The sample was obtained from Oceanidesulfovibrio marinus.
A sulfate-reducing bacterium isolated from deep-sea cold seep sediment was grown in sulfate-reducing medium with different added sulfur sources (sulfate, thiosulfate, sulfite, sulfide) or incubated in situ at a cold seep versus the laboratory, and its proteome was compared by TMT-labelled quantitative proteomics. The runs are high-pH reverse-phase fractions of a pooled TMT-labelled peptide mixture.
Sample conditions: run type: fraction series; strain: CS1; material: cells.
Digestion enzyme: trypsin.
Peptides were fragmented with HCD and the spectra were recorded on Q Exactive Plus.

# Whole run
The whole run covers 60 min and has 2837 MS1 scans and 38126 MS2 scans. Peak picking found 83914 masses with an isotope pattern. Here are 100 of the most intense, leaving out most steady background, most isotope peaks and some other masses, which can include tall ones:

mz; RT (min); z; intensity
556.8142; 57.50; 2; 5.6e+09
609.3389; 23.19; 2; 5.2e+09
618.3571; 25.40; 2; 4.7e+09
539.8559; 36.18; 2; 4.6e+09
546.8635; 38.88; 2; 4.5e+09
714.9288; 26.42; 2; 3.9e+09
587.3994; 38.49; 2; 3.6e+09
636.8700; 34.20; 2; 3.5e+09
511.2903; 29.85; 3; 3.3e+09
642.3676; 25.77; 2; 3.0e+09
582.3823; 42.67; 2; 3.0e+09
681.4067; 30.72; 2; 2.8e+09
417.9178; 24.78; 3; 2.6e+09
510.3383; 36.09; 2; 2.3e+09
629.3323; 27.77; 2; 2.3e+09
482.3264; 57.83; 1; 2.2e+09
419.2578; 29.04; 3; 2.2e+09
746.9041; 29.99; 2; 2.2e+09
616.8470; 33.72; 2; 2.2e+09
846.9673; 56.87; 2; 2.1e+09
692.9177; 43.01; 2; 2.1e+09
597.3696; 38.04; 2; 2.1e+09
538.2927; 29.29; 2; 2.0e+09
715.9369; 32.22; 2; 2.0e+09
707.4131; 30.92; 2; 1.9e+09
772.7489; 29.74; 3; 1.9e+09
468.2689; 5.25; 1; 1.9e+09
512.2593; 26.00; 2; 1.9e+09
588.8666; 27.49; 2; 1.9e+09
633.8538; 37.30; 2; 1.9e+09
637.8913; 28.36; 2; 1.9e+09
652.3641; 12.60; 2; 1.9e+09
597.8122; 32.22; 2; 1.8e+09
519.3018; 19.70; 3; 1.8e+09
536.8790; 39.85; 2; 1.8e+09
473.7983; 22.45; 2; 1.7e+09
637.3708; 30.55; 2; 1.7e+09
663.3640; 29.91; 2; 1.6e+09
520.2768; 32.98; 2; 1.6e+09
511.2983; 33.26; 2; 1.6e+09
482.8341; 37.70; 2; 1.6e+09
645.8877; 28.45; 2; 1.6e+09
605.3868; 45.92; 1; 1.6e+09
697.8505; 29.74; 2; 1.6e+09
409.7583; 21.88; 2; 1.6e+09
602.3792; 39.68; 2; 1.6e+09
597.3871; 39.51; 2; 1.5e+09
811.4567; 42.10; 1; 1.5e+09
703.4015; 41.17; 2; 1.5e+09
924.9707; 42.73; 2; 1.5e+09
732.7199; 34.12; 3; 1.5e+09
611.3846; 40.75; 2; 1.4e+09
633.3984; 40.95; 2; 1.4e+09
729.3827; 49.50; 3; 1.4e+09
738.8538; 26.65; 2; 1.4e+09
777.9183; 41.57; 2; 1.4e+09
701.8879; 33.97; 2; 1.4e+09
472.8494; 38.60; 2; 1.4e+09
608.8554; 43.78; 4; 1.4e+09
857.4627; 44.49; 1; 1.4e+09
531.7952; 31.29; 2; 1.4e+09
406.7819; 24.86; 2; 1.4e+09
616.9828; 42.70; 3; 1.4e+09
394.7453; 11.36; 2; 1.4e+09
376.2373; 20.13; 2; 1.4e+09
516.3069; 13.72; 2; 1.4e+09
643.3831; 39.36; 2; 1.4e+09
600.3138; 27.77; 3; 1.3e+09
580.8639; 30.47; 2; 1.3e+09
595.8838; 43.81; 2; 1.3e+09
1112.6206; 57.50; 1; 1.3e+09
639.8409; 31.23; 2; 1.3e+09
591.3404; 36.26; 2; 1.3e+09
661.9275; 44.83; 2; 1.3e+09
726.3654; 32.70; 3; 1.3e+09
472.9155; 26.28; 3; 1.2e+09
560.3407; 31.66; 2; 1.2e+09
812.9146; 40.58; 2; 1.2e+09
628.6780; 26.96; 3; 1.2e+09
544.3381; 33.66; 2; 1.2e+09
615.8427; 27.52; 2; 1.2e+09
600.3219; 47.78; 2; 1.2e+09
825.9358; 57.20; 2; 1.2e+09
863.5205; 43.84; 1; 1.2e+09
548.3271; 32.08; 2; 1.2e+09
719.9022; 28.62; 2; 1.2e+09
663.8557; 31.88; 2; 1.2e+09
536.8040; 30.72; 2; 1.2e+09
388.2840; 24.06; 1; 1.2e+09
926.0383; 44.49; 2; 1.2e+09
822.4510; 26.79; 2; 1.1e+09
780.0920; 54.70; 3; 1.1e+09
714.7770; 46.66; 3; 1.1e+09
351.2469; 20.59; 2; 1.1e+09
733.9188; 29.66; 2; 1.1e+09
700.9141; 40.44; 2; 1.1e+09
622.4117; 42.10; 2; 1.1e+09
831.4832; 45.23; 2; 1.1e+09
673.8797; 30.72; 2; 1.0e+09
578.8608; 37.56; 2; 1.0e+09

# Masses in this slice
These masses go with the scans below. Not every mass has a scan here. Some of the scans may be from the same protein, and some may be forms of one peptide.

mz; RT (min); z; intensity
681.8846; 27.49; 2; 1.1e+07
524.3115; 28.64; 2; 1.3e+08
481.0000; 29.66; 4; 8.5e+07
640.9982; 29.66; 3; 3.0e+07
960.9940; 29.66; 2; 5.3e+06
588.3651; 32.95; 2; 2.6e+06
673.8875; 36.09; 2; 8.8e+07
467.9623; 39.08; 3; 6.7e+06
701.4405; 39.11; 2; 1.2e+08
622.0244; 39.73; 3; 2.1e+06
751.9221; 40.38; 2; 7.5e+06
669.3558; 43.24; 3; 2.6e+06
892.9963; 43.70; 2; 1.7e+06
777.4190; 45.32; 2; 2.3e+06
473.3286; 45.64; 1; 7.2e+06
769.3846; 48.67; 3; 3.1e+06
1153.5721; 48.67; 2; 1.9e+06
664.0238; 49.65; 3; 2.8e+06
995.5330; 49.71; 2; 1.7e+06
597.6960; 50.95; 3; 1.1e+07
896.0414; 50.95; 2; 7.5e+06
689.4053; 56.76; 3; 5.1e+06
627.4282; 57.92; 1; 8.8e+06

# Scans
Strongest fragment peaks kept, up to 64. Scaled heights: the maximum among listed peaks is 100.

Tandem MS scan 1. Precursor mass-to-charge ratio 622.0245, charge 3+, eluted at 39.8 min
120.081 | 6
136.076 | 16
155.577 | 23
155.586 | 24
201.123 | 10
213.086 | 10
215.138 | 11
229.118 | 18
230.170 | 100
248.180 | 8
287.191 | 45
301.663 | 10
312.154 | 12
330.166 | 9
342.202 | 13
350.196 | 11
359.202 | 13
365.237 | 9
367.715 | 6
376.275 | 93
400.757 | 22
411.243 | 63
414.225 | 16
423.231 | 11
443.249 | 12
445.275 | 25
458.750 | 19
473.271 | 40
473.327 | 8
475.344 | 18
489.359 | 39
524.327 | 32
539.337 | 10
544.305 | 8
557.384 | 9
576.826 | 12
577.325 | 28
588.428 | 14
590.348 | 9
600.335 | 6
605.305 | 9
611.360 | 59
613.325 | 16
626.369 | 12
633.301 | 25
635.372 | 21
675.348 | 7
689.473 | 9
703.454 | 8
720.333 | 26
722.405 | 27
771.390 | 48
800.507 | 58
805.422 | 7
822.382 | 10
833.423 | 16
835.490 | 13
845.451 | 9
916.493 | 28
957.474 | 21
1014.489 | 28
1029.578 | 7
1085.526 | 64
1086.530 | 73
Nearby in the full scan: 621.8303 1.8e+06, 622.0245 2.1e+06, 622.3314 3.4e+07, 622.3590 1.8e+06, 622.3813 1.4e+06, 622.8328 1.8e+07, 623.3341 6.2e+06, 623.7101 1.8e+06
Labelled peaks: 376.275 = y_1; 475.344 = y_2; 635.372 = y_3; 722.405 = y_4; 835.490 = y_5; 845.451 = b_6; 916.493 = b_7; 1029.578 = b_8; 230.170 = whole tag
Ranked matches:
1. (tmt)-TVEGTQAILSC(cam)VK(tmt): 90%
From: LysR family transcriptional regulator (DQK91_15985, A0A6P1ZDB4)

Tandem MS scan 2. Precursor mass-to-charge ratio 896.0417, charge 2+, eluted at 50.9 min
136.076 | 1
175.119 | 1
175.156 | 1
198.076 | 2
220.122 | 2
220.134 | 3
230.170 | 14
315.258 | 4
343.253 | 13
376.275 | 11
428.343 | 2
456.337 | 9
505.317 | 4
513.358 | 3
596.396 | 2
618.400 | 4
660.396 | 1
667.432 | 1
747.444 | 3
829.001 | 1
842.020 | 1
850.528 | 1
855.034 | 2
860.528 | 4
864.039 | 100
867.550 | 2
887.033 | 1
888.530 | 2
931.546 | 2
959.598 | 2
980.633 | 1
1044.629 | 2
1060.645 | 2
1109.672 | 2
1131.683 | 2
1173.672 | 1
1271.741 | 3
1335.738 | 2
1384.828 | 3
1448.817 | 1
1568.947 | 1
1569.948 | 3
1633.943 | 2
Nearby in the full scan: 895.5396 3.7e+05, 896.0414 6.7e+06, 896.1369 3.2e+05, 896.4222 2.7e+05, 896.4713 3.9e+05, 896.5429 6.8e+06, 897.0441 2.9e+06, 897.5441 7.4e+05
Labelled peaks: 376.275 = y_1; 505.317 = y_2; 618.400 = y_3; 747.444 = y_4; 860.528 = y_5; 959.598 = y_6; 1060.645 = y_7; 1131.683 = y_8; 1335.738 = y_10; 1448.817 = y_11; 343.253 = b_1; 456.337 = b_2; 513.358 = b_3; 660.396 = b_4; 931.546 = b_7; 1044.629 = b_8; 1173.672 = b_9; 1271.741 = y_10-CH4SO; 1384.828 = y_11-CH4SO; 596.396 = b_4-CH4SO; 667.432 = b_5-CH4SO; 867.550 = b_7-CH4SO; 980.633 = b_8-CH4SO; 1109.672 = b_9-CH4SO; 315.258 = a_1; 428.343 = a_2; 864.039 = p-CH4SO 2+; 887.033 = p-H2O 2+; 230.170 = whole tag
Ranked matches:
1. (tmt)-LLGM(ox)ATVIELEK(tmt): 99%
From: Uncharacterized protein (DQK91_06495, A0A6P1ZLJ5)

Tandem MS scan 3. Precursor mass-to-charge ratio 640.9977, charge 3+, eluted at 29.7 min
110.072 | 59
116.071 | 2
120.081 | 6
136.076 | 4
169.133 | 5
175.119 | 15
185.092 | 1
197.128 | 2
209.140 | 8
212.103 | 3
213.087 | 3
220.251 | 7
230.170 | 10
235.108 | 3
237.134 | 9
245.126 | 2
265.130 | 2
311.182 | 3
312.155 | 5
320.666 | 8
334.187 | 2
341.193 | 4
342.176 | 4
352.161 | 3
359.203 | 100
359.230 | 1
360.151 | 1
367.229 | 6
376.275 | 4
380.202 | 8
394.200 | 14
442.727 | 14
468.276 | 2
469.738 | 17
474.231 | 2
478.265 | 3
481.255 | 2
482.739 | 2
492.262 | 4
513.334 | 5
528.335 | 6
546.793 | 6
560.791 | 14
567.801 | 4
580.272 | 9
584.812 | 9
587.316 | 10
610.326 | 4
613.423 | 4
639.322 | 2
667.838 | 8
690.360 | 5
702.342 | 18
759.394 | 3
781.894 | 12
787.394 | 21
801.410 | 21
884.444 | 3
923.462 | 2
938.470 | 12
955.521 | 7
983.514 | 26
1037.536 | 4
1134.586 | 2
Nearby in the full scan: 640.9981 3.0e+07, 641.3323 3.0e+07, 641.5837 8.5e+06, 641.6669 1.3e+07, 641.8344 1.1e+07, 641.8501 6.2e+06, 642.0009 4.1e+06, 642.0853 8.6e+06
Labelled peaks: 175.119 = y_1; 359.203 = y_3; 474.231 = y_4; 587.316 = y_5; 702.342 = y_6; 801.410 = y_7; 938.470 = y_8; 469.738 = y_8 2+; 1037.536 = y_9; 1134.586 = y_10; 567.801 = y_10 2+; 367.229 = b_1; 468.276 = b_2; 320.666 = b_4 2+; 787.394 = b_5; 394.200 = b_5 2+; 884.444 = b_6; 442.727 = b_6 2+; 983.514 = b_7; 492.262 = b_7 2+; 560.791 = b_8 2+; 610.326 = b_9 2+; 667.838 = b_10 2+; 781.894 = b_12 2+; 245.126 = y_2-NH3; 341.193 = y_3-H2O; 342.176 = y_3-NH3; 759.394 = a_5; 955.521 = a_7; 169.133 = internal-PV-CO; 185.092 = internal-PS; 197.128 = internal-PV; 209.140 = internal-VH-CO; 213.087 = internal-DP; 237.134 = internal-VH; 334.187 = internal-PVH; 352.161 = internal-HVD; 481.255 = internal-FPVH; 110.072 = imm. H; 120.081 = imm. F; 230.170 = whole tag
Ranked matches:
1. (tmt)-HTGDFPVHVDIDPSR: 99%
From: histidine kinase (DQK91_09885, A0A6P1ZHZ1)

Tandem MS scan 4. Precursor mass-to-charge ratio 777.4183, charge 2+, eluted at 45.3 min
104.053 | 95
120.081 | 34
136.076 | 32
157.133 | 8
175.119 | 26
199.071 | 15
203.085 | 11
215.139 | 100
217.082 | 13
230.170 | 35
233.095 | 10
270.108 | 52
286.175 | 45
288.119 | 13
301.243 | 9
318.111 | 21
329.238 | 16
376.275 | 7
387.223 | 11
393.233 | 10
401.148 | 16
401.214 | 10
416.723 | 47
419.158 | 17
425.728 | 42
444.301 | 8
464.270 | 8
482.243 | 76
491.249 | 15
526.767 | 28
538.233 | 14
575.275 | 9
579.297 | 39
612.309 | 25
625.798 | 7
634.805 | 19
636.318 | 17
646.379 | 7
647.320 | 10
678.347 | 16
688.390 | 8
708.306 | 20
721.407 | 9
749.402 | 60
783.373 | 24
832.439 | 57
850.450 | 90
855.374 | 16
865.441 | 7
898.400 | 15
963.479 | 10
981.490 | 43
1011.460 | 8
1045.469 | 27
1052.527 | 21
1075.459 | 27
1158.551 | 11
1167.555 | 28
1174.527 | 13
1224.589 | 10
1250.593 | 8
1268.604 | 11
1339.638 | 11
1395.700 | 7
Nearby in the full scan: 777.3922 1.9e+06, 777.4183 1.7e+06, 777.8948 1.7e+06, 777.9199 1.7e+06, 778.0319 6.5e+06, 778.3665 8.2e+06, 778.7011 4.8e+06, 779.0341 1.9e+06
Labelled peaks: nothing assigned
Ranked matches: unknown

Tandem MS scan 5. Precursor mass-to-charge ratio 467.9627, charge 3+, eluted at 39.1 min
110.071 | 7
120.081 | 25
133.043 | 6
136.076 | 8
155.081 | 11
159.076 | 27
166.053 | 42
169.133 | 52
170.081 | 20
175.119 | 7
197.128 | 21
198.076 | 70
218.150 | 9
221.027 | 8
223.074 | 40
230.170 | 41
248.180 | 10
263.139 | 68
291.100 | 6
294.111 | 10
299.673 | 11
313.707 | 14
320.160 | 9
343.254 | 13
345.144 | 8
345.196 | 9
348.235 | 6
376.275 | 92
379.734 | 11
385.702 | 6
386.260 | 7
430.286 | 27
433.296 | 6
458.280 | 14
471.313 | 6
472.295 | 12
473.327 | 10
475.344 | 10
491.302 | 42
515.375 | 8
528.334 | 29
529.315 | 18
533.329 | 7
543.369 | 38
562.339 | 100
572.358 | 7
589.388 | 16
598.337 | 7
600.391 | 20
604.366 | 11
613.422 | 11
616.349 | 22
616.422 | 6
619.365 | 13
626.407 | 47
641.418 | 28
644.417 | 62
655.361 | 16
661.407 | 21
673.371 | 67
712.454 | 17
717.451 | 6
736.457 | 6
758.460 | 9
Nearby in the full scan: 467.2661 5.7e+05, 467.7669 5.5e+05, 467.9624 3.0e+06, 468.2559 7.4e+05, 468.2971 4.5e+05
Labelled peaks: 376.275 = y_1; 491.302 = y_2; 562.339 = y_3; 661.407 = y_4; 758.460 = y_5; 379.734 = y_5 2+; 343.254 = b_1; 430.286 = b_2; 543.369 = b_3; 644.417 = b_4; 626.407 = b_4-H2O; 515.375 = a_3; 616.422 = a_4; 230.170 = whole tag
Ranked matches:
1. (tmt)-LSLTPVADK(tmt): 99%
From: histidine kinase (DQK91_09885, A0A6P1ZHZ1)

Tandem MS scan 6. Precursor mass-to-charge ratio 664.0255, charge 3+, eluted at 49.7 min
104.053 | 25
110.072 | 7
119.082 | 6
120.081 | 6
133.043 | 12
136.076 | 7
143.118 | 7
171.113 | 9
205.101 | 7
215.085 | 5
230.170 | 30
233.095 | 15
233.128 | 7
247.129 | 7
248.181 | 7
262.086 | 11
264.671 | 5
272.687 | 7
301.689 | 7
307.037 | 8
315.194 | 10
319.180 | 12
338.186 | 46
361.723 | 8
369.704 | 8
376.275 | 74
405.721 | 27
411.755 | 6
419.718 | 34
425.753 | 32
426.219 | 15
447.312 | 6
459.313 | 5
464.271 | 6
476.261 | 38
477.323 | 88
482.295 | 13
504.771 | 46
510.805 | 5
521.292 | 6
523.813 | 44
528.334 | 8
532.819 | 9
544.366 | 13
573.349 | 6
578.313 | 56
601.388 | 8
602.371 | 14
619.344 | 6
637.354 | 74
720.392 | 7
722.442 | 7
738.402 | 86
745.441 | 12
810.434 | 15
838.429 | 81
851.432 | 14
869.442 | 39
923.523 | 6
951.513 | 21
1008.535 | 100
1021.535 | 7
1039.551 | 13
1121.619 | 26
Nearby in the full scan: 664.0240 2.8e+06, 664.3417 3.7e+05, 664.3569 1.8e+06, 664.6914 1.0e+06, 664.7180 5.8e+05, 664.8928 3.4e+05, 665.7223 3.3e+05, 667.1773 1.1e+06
Labelled peaks: 376.275 = y_1; 477.323 = y_2; 637.354 = y_3; 319.180 = y_3 2+; 738.402 = y_4; 369.704 = y_4 2+; 869.442 = y_5; 1039.551 = y_7; 464.271 = b_2; 521.292 = b_3; 578.313 = b_4; 838.429 = b_6; 951.513 = b_7; 1008.535 = b_8; 1121.619 = b_9; 459.313 = y_2-H2O; 619.344 = y_3-H2O; 720.392 = y_4-H2O; 851.432 = y_5-H2O; 426.219 = y_5-H2O 2+; 1021.535 = y_7-H2O; 810.434 = a_6; 923.523 = a_7; 143.118 = internal-LG-CO; 171.113 = internal-LG; 205.101 = internal-MT-CO; 215.085 = internal-MT-H2O; 233.095 = internal-MT; 262.086 = internal-TC(cam); 104.053 = imm. M; 120.081 = imm. F; 133.043 = imm. C(cam); 136.076 = imm. Y; 230.170 = whole tag
Ranked matches:
1. (tmt)-SFGGPYLGLMTC(cam)TK(tmt): 99%
From: Probable glycine dehydrogenase (decarboxylating) subunit 1 (gcvPA, A0A6P1ZF21)

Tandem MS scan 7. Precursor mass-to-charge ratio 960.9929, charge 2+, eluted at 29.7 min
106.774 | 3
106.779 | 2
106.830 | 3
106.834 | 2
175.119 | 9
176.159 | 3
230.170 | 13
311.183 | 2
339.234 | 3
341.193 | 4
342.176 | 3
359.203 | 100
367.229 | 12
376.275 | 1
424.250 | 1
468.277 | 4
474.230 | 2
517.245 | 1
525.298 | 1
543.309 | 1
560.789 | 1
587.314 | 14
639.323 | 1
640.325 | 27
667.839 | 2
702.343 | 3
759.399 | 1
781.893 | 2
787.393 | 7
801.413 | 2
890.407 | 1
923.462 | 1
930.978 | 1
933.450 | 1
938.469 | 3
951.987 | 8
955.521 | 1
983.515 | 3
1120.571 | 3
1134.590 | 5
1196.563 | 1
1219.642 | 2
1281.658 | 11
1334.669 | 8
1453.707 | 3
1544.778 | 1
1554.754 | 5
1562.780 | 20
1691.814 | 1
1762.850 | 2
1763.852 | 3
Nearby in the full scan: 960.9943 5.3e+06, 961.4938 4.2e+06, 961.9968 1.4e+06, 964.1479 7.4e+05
The same neutral mass as scan 3, at another charge and at about the same time. Shared peaks include that scan's y_1, y_3, y_4, y_5, y_6, y_7, y_8 and y_10.
Labelled peaks: 175.119 = y_1; 359.203 = y_3; 474.230 = y_4; 587.314 = y_5; 702.343 = y_6; 801.413 = y_7; 938.469 = y_8; 1134.590 = y_10; 1281.658 = y_11; 1453.707 = y_13; 1554.754 = y_14; 367.229 = b_1; 468.277 = b_2; 525.298 = b_3; 640.325 = b_4; 787.393 = b_5; 983.515 = b_7; 1120.571 = b_8; 560.789 = b_8 2+; 1219.642 = b_9; 1334.669 = b_10; 667.839 = b_10 2+; 1562.780 = b_12; 781.893 = b_12 2+; 341.193 = y_3-H2O; 342.176 = y_3-NH3; 1544.778 = b_12-H2O; 339.234 = a_1; 759.399 = a_5; 955.521 = a_7; 951.987 = p-H2O 2+; 230.170 = whole tag
Ranked matches:
1. (tmt)-HTGDFPVHVDIDPSR: 99%
From: histidine kinase (DQK91_09885, A0A6P1ZHZ1)

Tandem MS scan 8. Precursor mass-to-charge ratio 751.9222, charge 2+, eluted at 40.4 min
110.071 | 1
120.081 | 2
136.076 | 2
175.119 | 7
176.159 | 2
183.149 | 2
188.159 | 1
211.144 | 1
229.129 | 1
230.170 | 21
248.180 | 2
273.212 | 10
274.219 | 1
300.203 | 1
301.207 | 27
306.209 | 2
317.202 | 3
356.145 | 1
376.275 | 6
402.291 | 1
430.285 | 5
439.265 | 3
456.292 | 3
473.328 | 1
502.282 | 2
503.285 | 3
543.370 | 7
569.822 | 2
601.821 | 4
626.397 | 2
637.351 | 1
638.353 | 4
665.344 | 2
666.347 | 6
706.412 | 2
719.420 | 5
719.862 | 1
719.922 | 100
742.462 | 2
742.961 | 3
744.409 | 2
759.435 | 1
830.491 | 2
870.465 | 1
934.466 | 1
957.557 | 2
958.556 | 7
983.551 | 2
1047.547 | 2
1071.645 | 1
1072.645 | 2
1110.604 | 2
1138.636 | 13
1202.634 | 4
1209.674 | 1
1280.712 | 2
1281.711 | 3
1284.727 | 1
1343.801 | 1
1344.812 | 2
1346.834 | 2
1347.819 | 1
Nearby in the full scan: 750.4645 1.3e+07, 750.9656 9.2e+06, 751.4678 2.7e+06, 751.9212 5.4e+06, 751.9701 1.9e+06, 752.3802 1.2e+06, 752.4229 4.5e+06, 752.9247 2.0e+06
Labelled peaks: 175.119 = y_1; 456.292 = y_4; 626.397 = y_6; 830.491 = y_8; 1202.634 = y_12; 601.821 = y_12 2+; 301.207 = b_1; 934.466 = b_8; 1047.547 = b_9; 229.129 = y_2-NH3; 439.265 = y_4-NH3; 1138.636 = y_12-CH4SO; 569.822 = y_12-CH4SO 2+; 870.465 = b_8-CH4SO; 983.551 = b_9-CH4SO; 273.212 = a_1; 719.922 = p-CH4SO 2+; 120.081 = imm. F; 230.170 = whole tag
Ranked matches:
1. (tmt)-APM(ox)GAGFGLPIAR: 99%
From: histidine kinase (DQK91_09885, A0A6P1ZHZ1)

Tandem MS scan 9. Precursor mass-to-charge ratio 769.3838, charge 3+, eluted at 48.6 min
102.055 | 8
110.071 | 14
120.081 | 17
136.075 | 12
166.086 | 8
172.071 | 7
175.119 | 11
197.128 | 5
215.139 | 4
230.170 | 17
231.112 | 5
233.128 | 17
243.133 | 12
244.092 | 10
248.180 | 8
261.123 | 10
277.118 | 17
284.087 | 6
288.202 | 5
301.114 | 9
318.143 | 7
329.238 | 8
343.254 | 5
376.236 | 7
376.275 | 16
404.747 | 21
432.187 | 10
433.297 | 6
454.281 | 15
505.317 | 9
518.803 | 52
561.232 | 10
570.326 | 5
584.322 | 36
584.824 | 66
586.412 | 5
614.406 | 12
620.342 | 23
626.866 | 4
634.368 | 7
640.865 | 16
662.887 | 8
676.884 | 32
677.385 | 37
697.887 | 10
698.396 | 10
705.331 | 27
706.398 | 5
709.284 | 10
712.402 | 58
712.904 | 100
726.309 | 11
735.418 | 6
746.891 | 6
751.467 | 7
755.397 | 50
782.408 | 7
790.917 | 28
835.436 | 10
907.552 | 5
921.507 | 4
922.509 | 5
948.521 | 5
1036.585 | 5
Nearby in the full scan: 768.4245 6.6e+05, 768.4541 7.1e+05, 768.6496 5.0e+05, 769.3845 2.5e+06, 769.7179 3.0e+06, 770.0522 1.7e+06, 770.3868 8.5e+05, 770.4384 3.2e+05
Labelled peaks: 166.086 = y_1; 726.309 = y_6; 343.254 = b_1; 614.406 = b_4; 751.467 = b_5; 376.236 = b_5 2+; 404.747 = b_6 2+; 907.552 = b_7; 454.281 = b_7 2+; 518.803 = b_8 2+; 584.322 = b_9 2+; 640.865 = b_10 2+; 697.887 = b_11 2+; 755.397 = b_12 2+; 790.917 = b_13 2+; 277.118 = y_2-H2O; 709.284 = y_6-NH3; 746.891 = b_12-NH3 2+; 782.408 = b_13-NH3 2+; 586.412 = a_4; 301.114 = internal-NDA; 318.143 = internal-PYG; 432.187 = internal-PYGN; 561.232 = internal-PYGNE; 102.055 = imm. E; 110.071 = imm. H; 120.081 = imm. F; 136.075 = imm. Y; 230.170 = whole tag
Ranked matches:
1. (tmt)-LTAVHGVEMLNDAPYGNEF: 99%
From: Probable glycine dehydrogenase (decarboxylating) subunit 1 (gcvPA, A0A6P1ZF21)

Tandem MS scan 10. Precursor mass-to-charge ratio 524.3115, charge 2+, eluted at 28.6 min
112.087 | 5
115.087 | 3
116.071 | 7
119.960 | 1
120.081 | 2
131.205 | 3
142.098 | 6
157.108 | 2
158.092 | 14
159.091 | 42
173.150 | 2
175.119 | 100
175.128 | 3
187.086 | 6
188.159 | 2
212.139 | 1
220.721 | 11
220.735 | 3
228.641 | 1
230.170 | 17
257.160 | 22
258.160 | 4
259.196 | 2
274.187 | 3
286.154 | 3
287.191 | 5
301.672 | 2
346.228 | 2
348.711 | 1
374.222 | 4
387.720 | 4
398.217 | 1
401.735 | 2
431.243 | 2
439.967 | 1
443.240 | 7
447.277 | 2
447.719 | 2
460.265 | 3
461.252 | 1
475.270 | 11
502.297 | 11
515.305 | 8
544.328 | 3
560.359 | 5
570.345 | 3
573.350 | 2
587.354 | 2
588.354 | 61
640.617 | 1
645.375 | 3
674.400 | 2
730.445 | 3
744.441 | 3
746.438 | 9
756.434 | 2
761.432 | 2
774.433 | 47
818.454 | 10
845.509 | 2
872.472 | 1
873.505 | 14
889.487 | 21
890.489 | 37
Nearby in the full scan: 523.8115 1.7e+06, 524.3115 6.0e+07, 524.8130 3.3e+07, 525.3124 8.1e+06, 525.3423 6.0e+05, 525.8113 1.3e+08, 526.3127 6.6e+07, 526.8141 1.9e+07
Labelled peaks: 175.119 = y_1; 274.187 = y_2; 460.265 = y_3; 573.350 = y_4; 674.400 = y_5; 761.432 = y_6; 287.191 = b_1; 374.222 = b_2; 475.270 = b_3; 588.354 = b_4; 774.433 = b_5; 873.505 = b_6; 157.108 = y_1-H2O; 158.092 = y_1-NH3; 257.160 = y_2-NH3; 443.240 = y_3-NH3; 570.345 = b_4-H2O; 756.434 = b_5-H2O; 259.196 = a_1; 346.228 = a_2; 447.277 = a_3; 560.359 = a_4; 746.438 = a_5; 845.509 = a_6; 515.305 = p-H2O 2+; 258.160 = internal-WV-CO; 286.154 = internal-WV; 112.087 = imm. R-NH3; 159.091 = imm. W; 230.170 = whole tag
Ranked matches:
1. (tmt)-GSTLWVR: 80%
2. (tmt)-GSTIWVR: 20%
The sequence fits with Ile and with Leu.
From: Uncharacterized protein (DQK91_20850, A0A6P1ZBG6)

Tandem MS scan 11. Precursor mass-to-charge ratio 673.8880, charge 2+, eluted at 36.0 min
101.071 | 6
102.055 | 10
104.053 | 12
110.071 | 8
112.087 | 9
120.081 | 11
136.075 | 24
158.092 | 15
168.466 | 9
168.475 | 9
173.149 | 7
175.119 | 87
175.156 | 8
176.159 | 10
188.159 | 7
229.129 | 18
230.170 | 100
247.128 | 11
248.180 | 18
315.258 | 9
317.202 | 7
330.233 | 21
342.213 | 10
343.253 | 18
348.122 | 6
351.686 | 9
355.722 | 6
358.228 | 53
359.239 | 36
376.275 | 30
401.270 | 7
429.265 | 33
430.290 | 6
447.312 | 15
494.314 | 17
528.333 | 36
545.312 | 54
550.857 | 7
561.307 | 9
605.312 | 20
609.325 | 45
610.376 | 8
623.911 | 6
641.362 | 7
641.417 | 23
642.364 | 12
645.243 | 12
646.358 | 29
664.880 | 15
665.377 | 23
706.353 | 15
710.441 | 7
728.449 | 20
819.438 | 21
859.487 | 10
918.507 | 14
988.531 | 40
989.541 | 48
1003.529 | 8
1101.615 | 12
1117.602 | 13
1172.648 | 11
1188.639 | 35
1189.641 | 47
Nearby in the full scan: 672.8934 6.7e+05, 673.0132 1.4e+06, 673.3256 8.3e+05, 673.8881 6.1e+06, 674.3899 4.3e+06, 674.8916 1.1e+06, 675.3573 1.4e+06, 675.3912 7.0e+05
Labelled peaks: 175.119 = y_1; 359.239 = y_3; 706.353 = y_6; 819.438 = y_7; 918.507 = y_8; 989.541 = y_9; 358.228 = b_1; 429.265 = b_2; 528.333 = b_3; 641.417 = b_4; 728.449 = b_5; 859.487 = b_6; 988.531 = b_7; 1101.615 = b_8; 1172.648 = b_9; 158.092 = y_1-NH3; 229.129 = y_2-NH3; 342.213 = y_3-NH3; 710.441 = b_5-H2O; 330.233 = a_1; 401.270 = a_2; 664.880 = p-H2O 2+; 665.377 = p-NH3 2+; 348.122 = internal-SME; 101.071 = imm. Q; 102.055 = imm. E; 104.053 = imm. M; 112.087 = imm. R-NH3; 230.170 = whole tag
Ranked matches:
1. (tmt)-QAVLSMELAR: 99%
From: Probable glycine dehydrogenase (decarboxylating) subunit 1 (gcvPA, A0A6P1ZF21)

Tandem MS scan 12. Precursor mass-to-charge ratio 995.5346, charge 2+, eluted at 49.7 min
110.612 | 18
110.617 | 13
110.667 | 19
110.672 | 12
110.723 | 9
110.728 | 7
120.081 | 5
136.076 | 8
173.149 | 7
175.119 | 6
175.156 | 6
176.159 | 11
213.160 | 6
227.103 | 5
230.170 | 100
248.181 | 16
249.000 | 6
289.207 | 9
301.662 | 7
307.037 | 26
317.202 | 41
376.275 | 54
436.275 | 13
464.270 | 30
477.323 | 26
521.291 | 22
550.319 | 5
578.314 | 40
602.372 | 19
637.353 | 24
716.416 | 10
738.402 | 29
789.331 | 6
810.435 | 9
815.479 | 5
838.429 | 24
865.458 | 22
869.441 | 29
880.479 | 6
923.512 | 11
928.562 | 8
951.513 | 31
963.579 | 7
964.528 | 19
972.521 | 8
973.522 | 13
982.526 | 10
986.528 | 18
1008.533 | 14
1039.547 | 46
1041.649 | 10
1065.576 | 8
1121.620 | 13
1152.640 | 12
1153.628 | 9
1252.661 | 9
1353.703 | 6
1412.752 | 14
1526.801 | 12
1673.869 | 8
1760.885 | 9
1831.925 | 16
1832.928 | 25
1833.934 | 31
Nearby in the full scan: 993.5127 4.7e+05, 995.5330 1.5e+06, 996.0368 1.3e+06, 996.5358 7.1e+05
The same neutral mass as scan 6, at another charge and at about the same time. Recurring here: that scan's b_8, b_9, y_1, y_2, y_3, y_4, y_5 and y_7.
Labelled peaks: 376.275 = y_1; 477.323 = y_2; 637.353 = y_3; 738.402 = y_4; 869.441 = y_5; 982.526 = y_6; 1039.547 = y_7; 1152.640 = y_8; 1412.752 = y_10; 1526.801 = y_12; 1673.869 = y_13; 317.202 = b_1; 464.270 = b_2; 521.291 = b_3; 578.314 = b_4; 838.429 = b_6; 951.513 = b_7; 1008.533 = b_8; 1121.620 = b_9; 1252.661 = b_10; 1353.703 = b_11; 289.207 = a_1; 436.275 = a_2; 550.319 = a_4; 810.435 = a_6; 923.512 = a_7; 986.528 = p-H2O 2+; 120.081 = imm. F; 136.076 = imm. Y; 230.170 = whole tag
Ranked matches:
1. (tmt)-SFGGPYLGLMTC(cam)TK(tmt): 99%
From: Probable glycine dehydrogenase (decarboxylating) subunit 1 (gcvPA, A0A6P1ZF21)

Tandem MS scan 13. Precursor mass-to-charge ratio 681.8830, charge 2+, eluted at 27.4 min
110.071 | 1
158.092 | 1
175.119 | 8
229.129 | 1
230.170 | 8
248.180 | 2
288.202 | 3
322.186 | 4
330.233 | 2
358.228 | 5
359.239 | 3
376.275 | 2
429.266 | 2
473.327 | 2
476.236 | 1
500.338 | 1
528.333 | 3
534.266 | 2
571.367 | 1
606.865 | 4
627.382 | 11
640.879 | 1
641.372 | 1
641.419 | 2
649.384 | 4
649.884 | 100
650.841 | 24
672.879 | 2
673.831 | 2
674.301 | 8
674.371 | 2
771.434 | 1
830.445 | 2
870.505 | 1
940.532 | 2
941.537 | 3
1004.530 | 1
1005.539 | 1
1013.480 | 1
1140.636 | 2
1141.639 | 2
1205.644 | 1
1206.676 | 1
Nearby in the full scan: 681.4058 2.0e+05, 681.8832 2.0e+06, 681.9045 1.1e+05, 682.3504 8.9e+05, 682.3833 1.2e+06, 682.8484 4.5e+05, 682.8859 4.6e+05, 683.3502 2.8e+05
Compared with scan 11, the neutral mass is about 15.99 Da heavier. Shared peaks include that scan's b_1, b_2, b_3, b_4, y_1 and y_3. Shifted by that mass: scan 11's b_7 to 1004.530, y_9 to 1005.539.
Labelled peaks: 175.119 = y_1; 359.239 = y_3; 1005.539 = y_9; 358.228 = b_1; 429.266 = b_2; 528.333 = b_3; 641.419 = b_4; 1004.530 = b_7; 158.092 = y_1-NH3; 229.129 = y_2-NH3; 771.434 = y_7-CH4SO; 870.505 = y_8-CH4SO; 941.537 = y_9-CH4SO; 940.532 = b_7-CH4SO; 330.233 = a_1; 500.338 = a_3; 649.884 = p-CH4SO 2+; 672.879 = p-H2O 2+; 230.170 = whole tag
Ranked matches:
1. (tmt)-QAVLSM(ox)ELAR: 90%
From: Probable glycine dehydrogenase (decarboxylating) subunit 1 (gcvPA, A0A6P1ZF21)

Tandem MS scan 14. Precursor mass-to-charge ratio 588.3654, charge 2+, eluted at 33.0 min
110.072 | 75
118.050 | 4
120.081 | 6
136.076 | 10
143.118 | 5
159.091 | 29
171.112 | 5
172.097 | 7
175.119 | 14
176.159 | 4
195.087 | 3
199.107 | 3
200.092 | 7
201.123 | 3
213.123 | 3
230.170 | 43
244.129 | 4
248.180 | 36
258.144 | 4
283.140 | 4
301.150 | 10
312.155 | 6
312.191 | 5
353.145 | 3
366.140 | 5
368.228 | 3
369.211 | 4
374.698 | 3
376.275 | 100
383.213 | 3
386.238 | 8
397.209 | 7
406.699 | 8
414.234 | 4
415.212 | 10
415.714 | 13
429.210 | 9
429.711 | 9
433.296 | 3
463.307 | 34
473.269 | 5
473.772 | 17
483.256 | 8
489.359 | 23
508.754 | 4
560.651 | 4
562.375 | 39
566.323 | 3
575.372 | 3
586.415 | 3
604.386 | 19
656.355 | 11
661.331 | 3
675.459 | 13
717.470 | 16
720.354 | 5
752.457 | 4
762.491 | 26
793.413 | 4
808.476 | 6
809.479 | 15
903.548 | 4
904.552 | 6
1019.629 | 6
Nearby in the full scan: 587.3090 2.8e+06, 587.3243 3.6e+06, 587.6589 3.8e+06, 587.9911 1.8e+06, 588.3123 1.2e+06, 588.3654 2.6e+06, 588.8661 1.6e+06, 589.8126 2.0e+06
Labelled peaks: 376.275 = y_1; 463.307 = y_2; 562.375 = y_3; 675.459 = y_4; 762.491 = y_5; 244.129 = b_3; 301.150 = b_4; 414.234 = b_5; 283.140 = b_4-H2O; 483.256 = b_6-H2O; 386.238 = a_5; 258.144 = internal-GLS; 230.170 = whole tag
Ranked matches:
1. SGVGLSIVSK(tmt): 99%
From: LysR family transcriptional regulator (DQK91_15985, A0A6P1ZDB4)

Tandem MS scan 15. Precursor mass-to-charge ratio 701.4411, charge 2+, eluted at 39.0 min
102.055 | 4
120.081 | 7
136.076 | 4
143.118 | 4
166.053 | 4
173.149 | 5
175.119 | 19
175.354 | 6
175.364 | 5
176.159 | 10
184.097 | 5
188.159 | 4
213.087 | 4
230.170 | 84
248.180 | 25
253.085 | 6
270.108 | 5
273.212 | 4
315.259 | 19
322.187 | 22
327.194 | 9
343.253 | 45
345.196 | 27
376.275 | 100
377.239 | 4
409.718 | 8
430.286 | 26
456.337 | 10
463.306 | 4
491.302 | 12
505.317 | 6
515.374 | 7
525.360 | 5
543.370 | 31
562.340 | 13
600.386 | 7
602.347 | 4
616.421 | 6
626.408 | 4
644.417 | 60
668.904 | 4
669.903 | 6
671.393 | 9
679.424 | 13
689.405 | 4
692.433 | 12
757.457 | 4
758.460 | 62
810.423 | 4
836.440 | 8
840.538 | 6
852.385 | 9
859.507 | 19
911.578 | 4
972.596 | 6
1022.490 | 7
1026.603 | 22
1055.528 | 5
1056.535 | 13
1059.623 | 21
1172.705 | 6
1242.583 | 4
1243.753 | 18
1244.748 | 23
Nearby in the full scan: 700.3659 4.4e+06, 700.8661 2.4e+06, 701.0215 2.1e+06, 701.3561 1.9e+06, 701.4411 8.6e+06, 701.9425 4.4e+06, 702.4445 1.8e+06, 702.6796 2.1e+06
Same neutral mass as scan 5, in a different charge state and at about the same time. Shared peaks include that scan's b_1, b_2, b_3, b_4, y_1, y_2, y_3 and y_5.
Labelled peaks: 376.275 = y_1; 491.302 = y_2; 562.340 = y_3; 758.460 = y_5; 859.507 = y_6; 972.596 = y_7; 1059.623 = y_8; 343.253 = b_1; 430.286 = b_2; 543.370 = b_3; 644.417 = b_4; 840.538 = b_6; 911.578 = b_7; 1026.603 = b_8; 525.360 = b_3-H2O; 626.408 = b_4-H2O; 315.259 = a_1; 515.374 = a_3; 616.421 = a_4; 692.433 = p-H2O 2+; 230.170 = whole tag
Ranked matches:
1. (tmt)-LSLTPVADK(tmt): 99%
From: histidine kinase (DQK91_09885, A0A6P1ZHZ1)

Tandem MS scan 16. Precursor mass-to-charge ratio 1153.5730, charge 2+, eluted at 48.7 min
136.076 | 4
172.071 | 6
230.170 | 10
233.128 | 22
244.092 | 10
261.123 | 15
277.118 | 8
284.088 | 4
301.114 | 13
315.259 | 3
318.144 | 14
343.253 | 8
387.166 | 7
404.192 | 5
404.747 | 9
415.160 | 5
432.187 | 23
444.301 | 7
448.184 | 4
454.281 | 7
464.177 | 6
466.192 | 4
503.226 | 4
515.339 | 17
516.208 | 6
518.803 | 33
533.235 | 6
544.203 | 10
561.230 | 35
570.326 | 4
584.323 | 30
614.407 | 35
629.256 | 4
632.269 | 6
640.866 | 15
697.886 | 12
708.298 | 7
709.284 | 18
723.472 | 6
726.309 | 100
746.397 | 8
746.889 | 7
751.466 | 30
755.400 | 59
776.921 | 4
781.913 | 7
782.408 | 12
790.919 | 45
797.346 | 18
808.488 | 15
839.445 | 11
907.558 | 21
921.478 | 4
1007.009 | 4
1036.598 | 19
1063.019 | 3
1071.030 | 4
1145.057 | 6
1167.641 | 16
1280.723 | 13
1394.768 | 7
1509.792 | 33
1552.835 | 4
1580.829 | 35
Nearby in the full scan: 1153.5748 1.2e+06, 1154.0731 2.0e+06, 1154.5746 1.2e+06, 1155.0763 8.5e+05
Same neutral mass as scan 9, at another charge and at about the same time. Recurring here: scan 9's b_5, b_7, b_9 2+, b_10 2+, b_11 2+, b_12 2+, b_13 2+ and y_6.
Labelled peaks: 466.192 = y_4; 629.256 = y_5; 726.309 = y_6; 797.346 = y_7; 343.253 = b_1; 444.301 = b_2; 515.339 = b_3; 614.407 = b_4; 751.466 = b_5; 808.488 = b_6; 907.558 = b_7; 1036.598 = b_8; 1167.641 = b_9; 584.323 = b_9 2+; 1280.723 = b_10; 640.866 = b_10 2+; 1394.768 = b_11; 697.886 = b_11 2+; 1509.792 = b_12; 755.400 = b_12 2+; 1580.829 = b_13; 790.919 = b_13 2+; 839.445 = b_14 2+; 1071.030 = b_18 2+; 277.118 = y_2-H2O; 448.184 = y_4-H2O; 708.298 = y_6-H2O; 709.284 = y_6-NH3; 746.397 = b_12-H2O 2+; 746.889 = b_12-NH3 2+; 781.913 = b_13-H2O 2+; 782.408 = b_13-NH3 2+; 315.259 = a_1; 723.472 = a_5; 1552.835 = a_13; 1145.057 = p-NH3 2+; 172.071 = internal-GN; 233.128 = internal-PY-CO; 244.092 = internal-NE; 261.123 = internal-PY; 301.114 = internal-NDA; 318.144 = internal-PYG; 432.187 = internal-PYGN; 464.177 = internal-YGNE; 561.230 = internal-PYGNE; 136.076 = imm. Y; 230.170 = whole tag
Ranked matches:
1. (tmt)-LTAVHGVEMLNDAPYGNEF: 99%
From: Probable glycine dehydrogenase (decarboxylating) subunit 1 (gcvPA, A0A6P1ZF21)

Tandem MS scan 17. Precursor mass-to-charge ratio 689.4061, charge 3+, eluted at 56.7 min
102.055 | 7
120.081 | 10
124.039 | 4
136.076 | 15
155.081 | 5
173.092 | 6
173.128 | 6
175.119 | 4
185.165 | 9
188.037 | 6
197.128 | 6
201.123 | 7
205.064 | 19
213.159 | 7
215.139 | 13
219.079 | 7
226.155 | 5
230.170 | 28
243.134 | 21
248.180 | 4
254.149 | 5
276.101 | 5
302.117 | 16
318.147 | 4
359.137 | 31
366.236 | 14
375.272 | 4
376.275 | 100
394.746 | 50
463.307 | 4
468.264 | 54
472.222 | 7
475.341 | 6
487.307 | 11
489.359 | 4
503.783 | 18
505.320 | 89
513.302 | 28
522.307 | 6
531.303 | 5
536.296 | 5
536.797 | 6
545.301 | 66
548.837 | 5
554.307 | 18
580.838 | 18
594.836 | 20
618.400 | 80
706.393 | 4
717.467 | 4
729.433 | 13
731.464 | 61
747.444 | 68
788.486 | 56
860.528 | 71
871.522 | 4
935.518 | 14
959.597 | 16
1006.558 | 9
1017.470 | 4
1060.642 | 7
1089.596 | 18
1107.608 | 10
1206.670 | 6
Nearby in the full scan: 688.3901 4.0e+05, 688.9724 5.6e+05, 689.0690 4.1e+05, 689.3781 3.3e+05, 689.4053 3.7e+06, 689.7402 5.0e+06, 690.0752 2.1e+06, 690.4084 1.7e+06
Relative to scan 2, the neutral mass is about 275.13 Da heavier. Recurring here: scan 2's y_1, y_2, y_3, y_4, y_5, y_6 and y_7. Moved by the same mass: scan 2's b_2 to 731.464 (b_5 here), b_3 to 788.486 (b_6 here), b_4 to 935.518 (b_7 here), b_7 to 1206.670 (b_10 here).
Labelled peaks: 376.275 = y_1; 505.320 = y_2; 618.400 = y_3; 747.444 = y_4; 860.528 = y_5; 959.597 = y_6; 1060.642 = y_7; 731.464 = b_5; 788.486 = b_6; 935.518 = b_7; 1006.558 = b_8; 1107.608 = b_9; 1206.670 = b_10; 487.307 = y_2-H2O; 729.433 = y_4-H2O; 522.307 = y_7-NH3 2+; 871.522 = b_7-CH4SO; 1089.596 = b_9-H2O; 155.081 = internal-AT-H2O; 173.092 = internal-AT; 173.128 = internal-TV-CO; 185.165 = internal-VI-CO; 201.123 = internal-TV; 205.064 = internal-GM(ox); 213.159 = internal-VI; 215.139 = internal-IE-CO; 219.079 = internal-M(ox)A; 243.134 = internal-IE; 276.101 = internal-GM(ox)A; 318.147 = internal-LGM(ox); 102.055 = imm. E; 120.081 = imm. F; 230.170 = whole tag
Ranked matches:
1. (tmt)-GAFLLGM(ox)ATVIELEK(tmt): 99%
From: Uncharacterized protein (DQK91_06495, A0A6P1ZLJ5)

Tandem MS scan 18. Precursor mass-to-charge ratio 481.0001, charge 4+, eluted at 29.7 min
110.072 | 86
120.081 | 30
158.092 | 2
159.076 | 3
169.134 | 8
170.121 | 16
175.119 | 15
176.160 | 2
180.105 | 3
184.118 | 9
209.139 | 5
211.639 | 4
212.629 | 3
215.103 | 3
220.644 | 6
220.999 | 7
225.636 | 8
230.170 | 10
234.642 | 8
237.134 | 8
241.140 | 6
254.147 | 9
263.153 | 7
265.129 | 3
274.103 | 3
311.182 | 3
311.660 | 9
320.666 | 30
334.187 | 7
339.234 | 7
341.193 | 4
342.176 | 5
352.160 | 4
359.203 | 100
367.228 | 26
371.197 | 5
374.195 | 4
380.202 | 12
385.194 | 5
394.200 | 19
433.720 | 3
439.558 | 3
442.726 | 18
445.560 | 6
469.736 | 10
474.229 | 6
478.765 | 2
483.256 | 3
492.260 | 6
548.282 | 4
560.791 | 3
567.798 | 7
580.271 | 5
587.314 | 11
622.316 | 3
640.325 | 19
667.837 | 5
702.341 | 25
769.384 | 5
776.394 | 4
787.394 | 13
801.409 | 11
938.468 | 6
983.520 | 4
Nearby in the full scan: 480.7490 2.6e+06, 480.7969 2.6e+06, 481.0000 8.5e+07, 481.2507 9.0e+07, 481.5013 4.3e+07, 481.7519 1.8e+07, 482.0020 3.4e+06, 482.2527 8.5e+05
The same neutral mass as scan 3, at another charge and at about the same time. The peaks in common include scan 3's y_3, y_4, y_5, y_6, y_7, y_8, y_8 2+ and y_10 2+.
Labelled peaks: 175.119 = y_1; 359.203 = y_3; 180.105 = y_3 2+; 474.229 = y_4; 587.314 = y_5; 702.341 = y_6; 801.409 = y_7; 938.468 = y_8; 469.736 = y_8 2+; 567.798 = y_10 2+; 367.228 = b_1; 184.118 = b_1 2+; 234.642 = b_2 2+; 263.153 = b_3 2+; 640.325 = b_4; 320.666 = b_4 2+; 787.394 = b_5; 394.200 = b_5 2+; 442.726 = b_6 2+; 983.520 = b_7; 492.260 = b_7 2+; 560.791 = b_8 2+; 374.195 = b_8 3+; 667.837 = b_10 2+; 445.560 = b_10 3+; 483.256 = b_11 3+; 158.092 = y_1-NH3; 341.193 = y_3-H2O; 342.176 = y_3-NH3; 225.636 = b_2-H2O 2+; 254.147 = b_3-H2O 2+; 622.316 = b_4-H2O; 311.660 = b_4-H2O 2+; 769.384 = b_5-H2O; 385.194 = b_5-H2O 2+; 433.720 = b_6-H2O 2+; 339.234 = a_1; 159.076 = internal-TG; 209.139 = internal-VH-CO; 215.103 = internal-VD; 237.134 = internal-VH; 274.103 = internal-TGD; 334.187 = internal-PVH; 352.160 = internal-HVD; 548.282 = internal-PVHVD; 110.072 = imm. H; 120.081 = imm. F; 230.170 = whole tag
Ranked matches:
1. (tmt)-HTGDFPVHVDIDPSR: 99%
From: histidine kinase (DQK91_09885, A0A6P1ZHZ1)

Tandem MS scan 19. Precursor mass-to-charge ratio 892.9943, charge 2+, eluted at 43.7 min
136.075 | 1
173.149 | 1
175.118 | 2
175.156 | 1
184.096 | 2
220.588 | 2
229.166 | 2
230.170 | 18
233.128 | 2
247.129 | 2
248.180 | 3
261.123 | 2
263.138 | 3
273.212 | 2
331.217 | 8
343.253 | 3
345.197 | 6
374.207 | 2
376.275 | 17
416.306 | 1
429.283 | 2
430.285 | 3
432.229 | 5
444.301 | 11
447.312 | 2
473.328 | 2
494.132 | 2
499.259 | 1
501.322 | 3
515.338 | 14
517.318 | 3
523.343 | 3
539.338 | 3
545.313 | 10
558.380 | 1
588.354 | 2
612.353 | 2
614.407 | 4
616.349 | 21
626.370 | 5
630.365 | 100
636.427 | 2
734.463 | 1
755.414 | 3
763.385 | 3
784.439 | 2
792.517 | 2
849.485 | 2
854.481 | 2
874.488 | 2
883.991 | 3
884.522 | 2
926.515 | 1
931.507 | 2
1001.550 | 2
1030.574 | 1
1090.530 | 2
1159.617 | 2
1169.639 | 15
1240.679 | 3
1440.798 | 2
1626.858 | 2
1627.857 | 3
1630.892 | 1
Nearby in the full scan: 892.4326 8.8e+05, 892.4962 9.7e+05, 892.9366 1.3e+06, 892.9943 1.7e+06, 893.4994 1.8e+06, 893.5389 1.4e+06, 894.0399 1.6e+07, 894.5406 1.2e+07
Labelled peaks: 376.275 = y_1; 539.338 = y_2; 626.370 = y_3; 755.414 = y_4; 854.481 = y_5; 1001.550 = y_6; 1169.639 = y_8; 1240.679 = y_9; 1440.798 = y_11; 345.197 = b_1; 432.229 = b_2; 545.313 = b_3; 616.349 = b_4; 784.439 = b_6; 931.507 = b_7; 1030.574 = b_8; 1159.617 = b_9; 517.318 = a_3; 588.354 = a_4; 883.991 = p-H2O 2+; 136.075 = imm. Y; 230.170 = whole tag
Ranked matches:
1. (tmt)-DSLAPAFVESYK(tmt): 99%
From: Uncharacterized protein (DQK91_20850, A0A6P1ZBG6)

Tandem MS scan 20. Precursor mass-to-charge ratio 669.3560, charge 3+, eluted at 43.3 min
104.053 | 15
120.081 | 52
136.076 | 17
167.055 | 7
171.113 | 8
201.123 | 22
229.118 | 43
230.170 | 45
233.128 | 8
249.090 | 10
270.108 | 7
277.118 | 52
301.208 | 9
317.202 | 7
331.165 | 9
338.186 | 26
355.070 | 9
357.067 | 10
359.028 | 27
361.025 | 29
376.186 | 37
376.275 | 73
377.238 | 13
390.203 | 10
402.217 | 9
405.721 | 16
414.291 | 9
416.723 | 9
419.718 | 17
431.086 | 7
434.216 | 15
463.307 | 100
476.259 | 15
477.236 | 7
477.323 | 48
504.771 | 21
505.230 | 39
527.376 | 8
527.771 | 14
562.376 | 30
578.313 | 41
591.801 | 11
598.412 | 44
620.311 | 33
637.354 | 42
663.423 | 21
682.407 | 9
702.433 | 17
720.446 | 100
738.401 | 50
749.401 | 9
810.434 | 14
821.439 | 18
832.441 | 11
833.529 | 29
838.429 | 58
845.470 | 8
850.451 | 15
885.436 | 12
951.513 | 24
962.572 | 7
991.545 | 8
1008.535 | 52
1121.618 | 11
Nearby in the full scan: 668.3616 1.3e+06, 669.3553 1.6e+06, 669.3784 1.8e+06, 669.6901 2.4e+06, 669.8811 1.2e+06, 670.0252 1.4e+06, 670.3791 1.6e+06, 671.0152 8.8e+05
Against scan 6, the neutral mass is about 15.99 Da heavier. Recurring here: scan 6's b_6, b_7, b_8, b_9, y_1, y_2, y_3 and y_4. Moved by the same mass: that scan's y_5 to 885.436.
Labelled peaks: 376.275 = y_1; 477.323 = y_2; 637.354 = y_3; 738.401 = y_4; 885.436 = y_5; 317.202 = b_1; 578.313 = b_4; 838.429 = b_6; 951.513 = b_7; 1008.535 = b_8; 1121.618 = b_9; 821.439 = y_5-CH4SO; 434.216 = y_5-H2O 2+; 991.545 = y_7-CH4SO; 810.434 = a_6; 104.053 = imm. M; 120.081 = imm. F; 136.076 = imm. Y; 230.170 = whole tag
Ranked matches:
1. (tmt)-SFGGPYLGLM(ox)TC(cam)TK(tmt): 99%
From: Probable glycine dehydrogenase (decarboxylating) subunit 1 (gcvPA, A0A6P1ZF21)

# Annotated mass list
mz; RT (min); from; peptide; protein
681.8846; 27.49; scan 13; (tmt)-QAVLSM(ox)ELAR; gcvPA
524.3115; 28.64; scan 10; (tmt)-GSTLWVR (I or L uncertain); Uncharacterized protein (A0A6P1ZBG6)
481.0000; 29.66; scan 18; (tmt)-HTGDFPVHVDIDPSR; histidine kinase (A0A6P1ZHZ1)
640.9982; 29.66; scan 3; (tmt)-HTGDFPVHVDIDPSR; histidine kinase (A0A6P1ZHZ1)
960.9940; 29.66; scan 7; (tmt)-HTGDFPVHVDIDPSR; histidine kinase (A0A6P1ZHZ1)
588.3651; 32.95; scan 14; SGVGLSIVSK(tmt); LysR family transcriptional regulator (A0A6P1ZDB4)
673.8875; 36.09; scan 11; (tmt)-QAVLSMELAR; gcvPA
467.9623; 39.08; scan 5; (tmt)-LSLTPVADK(tmt); histidine kinase (A0A6P1ZHZ1)
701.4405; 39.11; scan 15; (tmt)-LSLTPVADK(tmt); histidine kinase (A0A6P1ZHZ1)
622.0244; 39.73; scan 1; (tmt)-TVEGTQAILSC(cam)VK(tmt); LysR family transcriptional regulator (A0A6P1ZDB4)
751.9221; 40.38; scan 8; (tmt)-APM(ox)GAGFGLPIAR; histidine kinase (A0A6P1ZHZ1)
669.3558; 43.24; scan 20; (tmt)-SFGGPYLGLM(ox)TC(cam)TK(tmt); gcvPA
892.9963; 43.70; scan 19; (tmt)-DSLAPAFVESYK(tmt); Uncharacterized protein (A0A6P1ZBG6)
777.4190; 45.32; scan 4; not assigned; -
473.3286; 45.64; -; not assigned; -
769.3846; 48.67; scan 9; (tmt)-LTAVHGVEMLNDAPYGNEF; gcvPA
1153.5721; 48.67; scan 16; (tmt)-LTAVHGVEMLNDAPYGNEF; gcvPA
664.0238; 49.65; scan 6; (tmt)-SFGGPYLGLMTC(cam)TK(tmt); gcvPA
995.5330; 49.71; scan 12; (tmt)-SFGGPYLGLMTC(cam)TK(tmt); gcvPA
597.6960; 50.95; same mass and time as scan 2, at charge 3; (tmt)-LLGM(ox)ATVIELEK(tmt); Uncharacterized protein (A0A6P1ZLJ5)
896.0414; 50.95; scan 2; (tmt)-LLGM(ox)ATVIELEK(tmt); Uncharacterized protein (A0A6P1ZLJ5)
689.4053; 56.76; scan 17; (tmt)-GAFLLGM(ox)ATVIELEK(tmt); Uncharacterized protein (A0A6P1ZLJ5)
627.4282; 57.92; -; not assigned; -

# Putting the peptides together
- Scans 1 and 14: 2 peptides of LysR family transcriptional regulator (DQK91_15985, A0A6P1ZDB4). These scans cover residues 222-244 of its 310 residues.
- Scans 2 and 17: 2 peptides of Uncharacterized protein (DQK91_06495, A0A6P1ZLJ5). These scans cover residues 47-61 of its 129 residues.
- Scans 3, 5, 7, 8, 15 and 18: 3 peptides of histidine kinase (DQK91_09885, A0A6P1ZHZ1). These scans cover residues 268-282, 359-371 and 381-389 of its 403 residues.
- Scans 6, 9, 11, 12, 13, 16 and 20: 3 peptides of Probable glycine dehydrogenase (decarboxylating) subunit 1 (gcvPA, A0A6P1ZF21). These scans cover residues 267-280, 349-358 and 364-382 of its 443 residues.
- Scans 10 and 19: 2 peptides of Uncharacterized protein (DQK91_20850, A0A6P1ZBG6). These scans cover residues 31-42 and 167-173 of its 227 residues.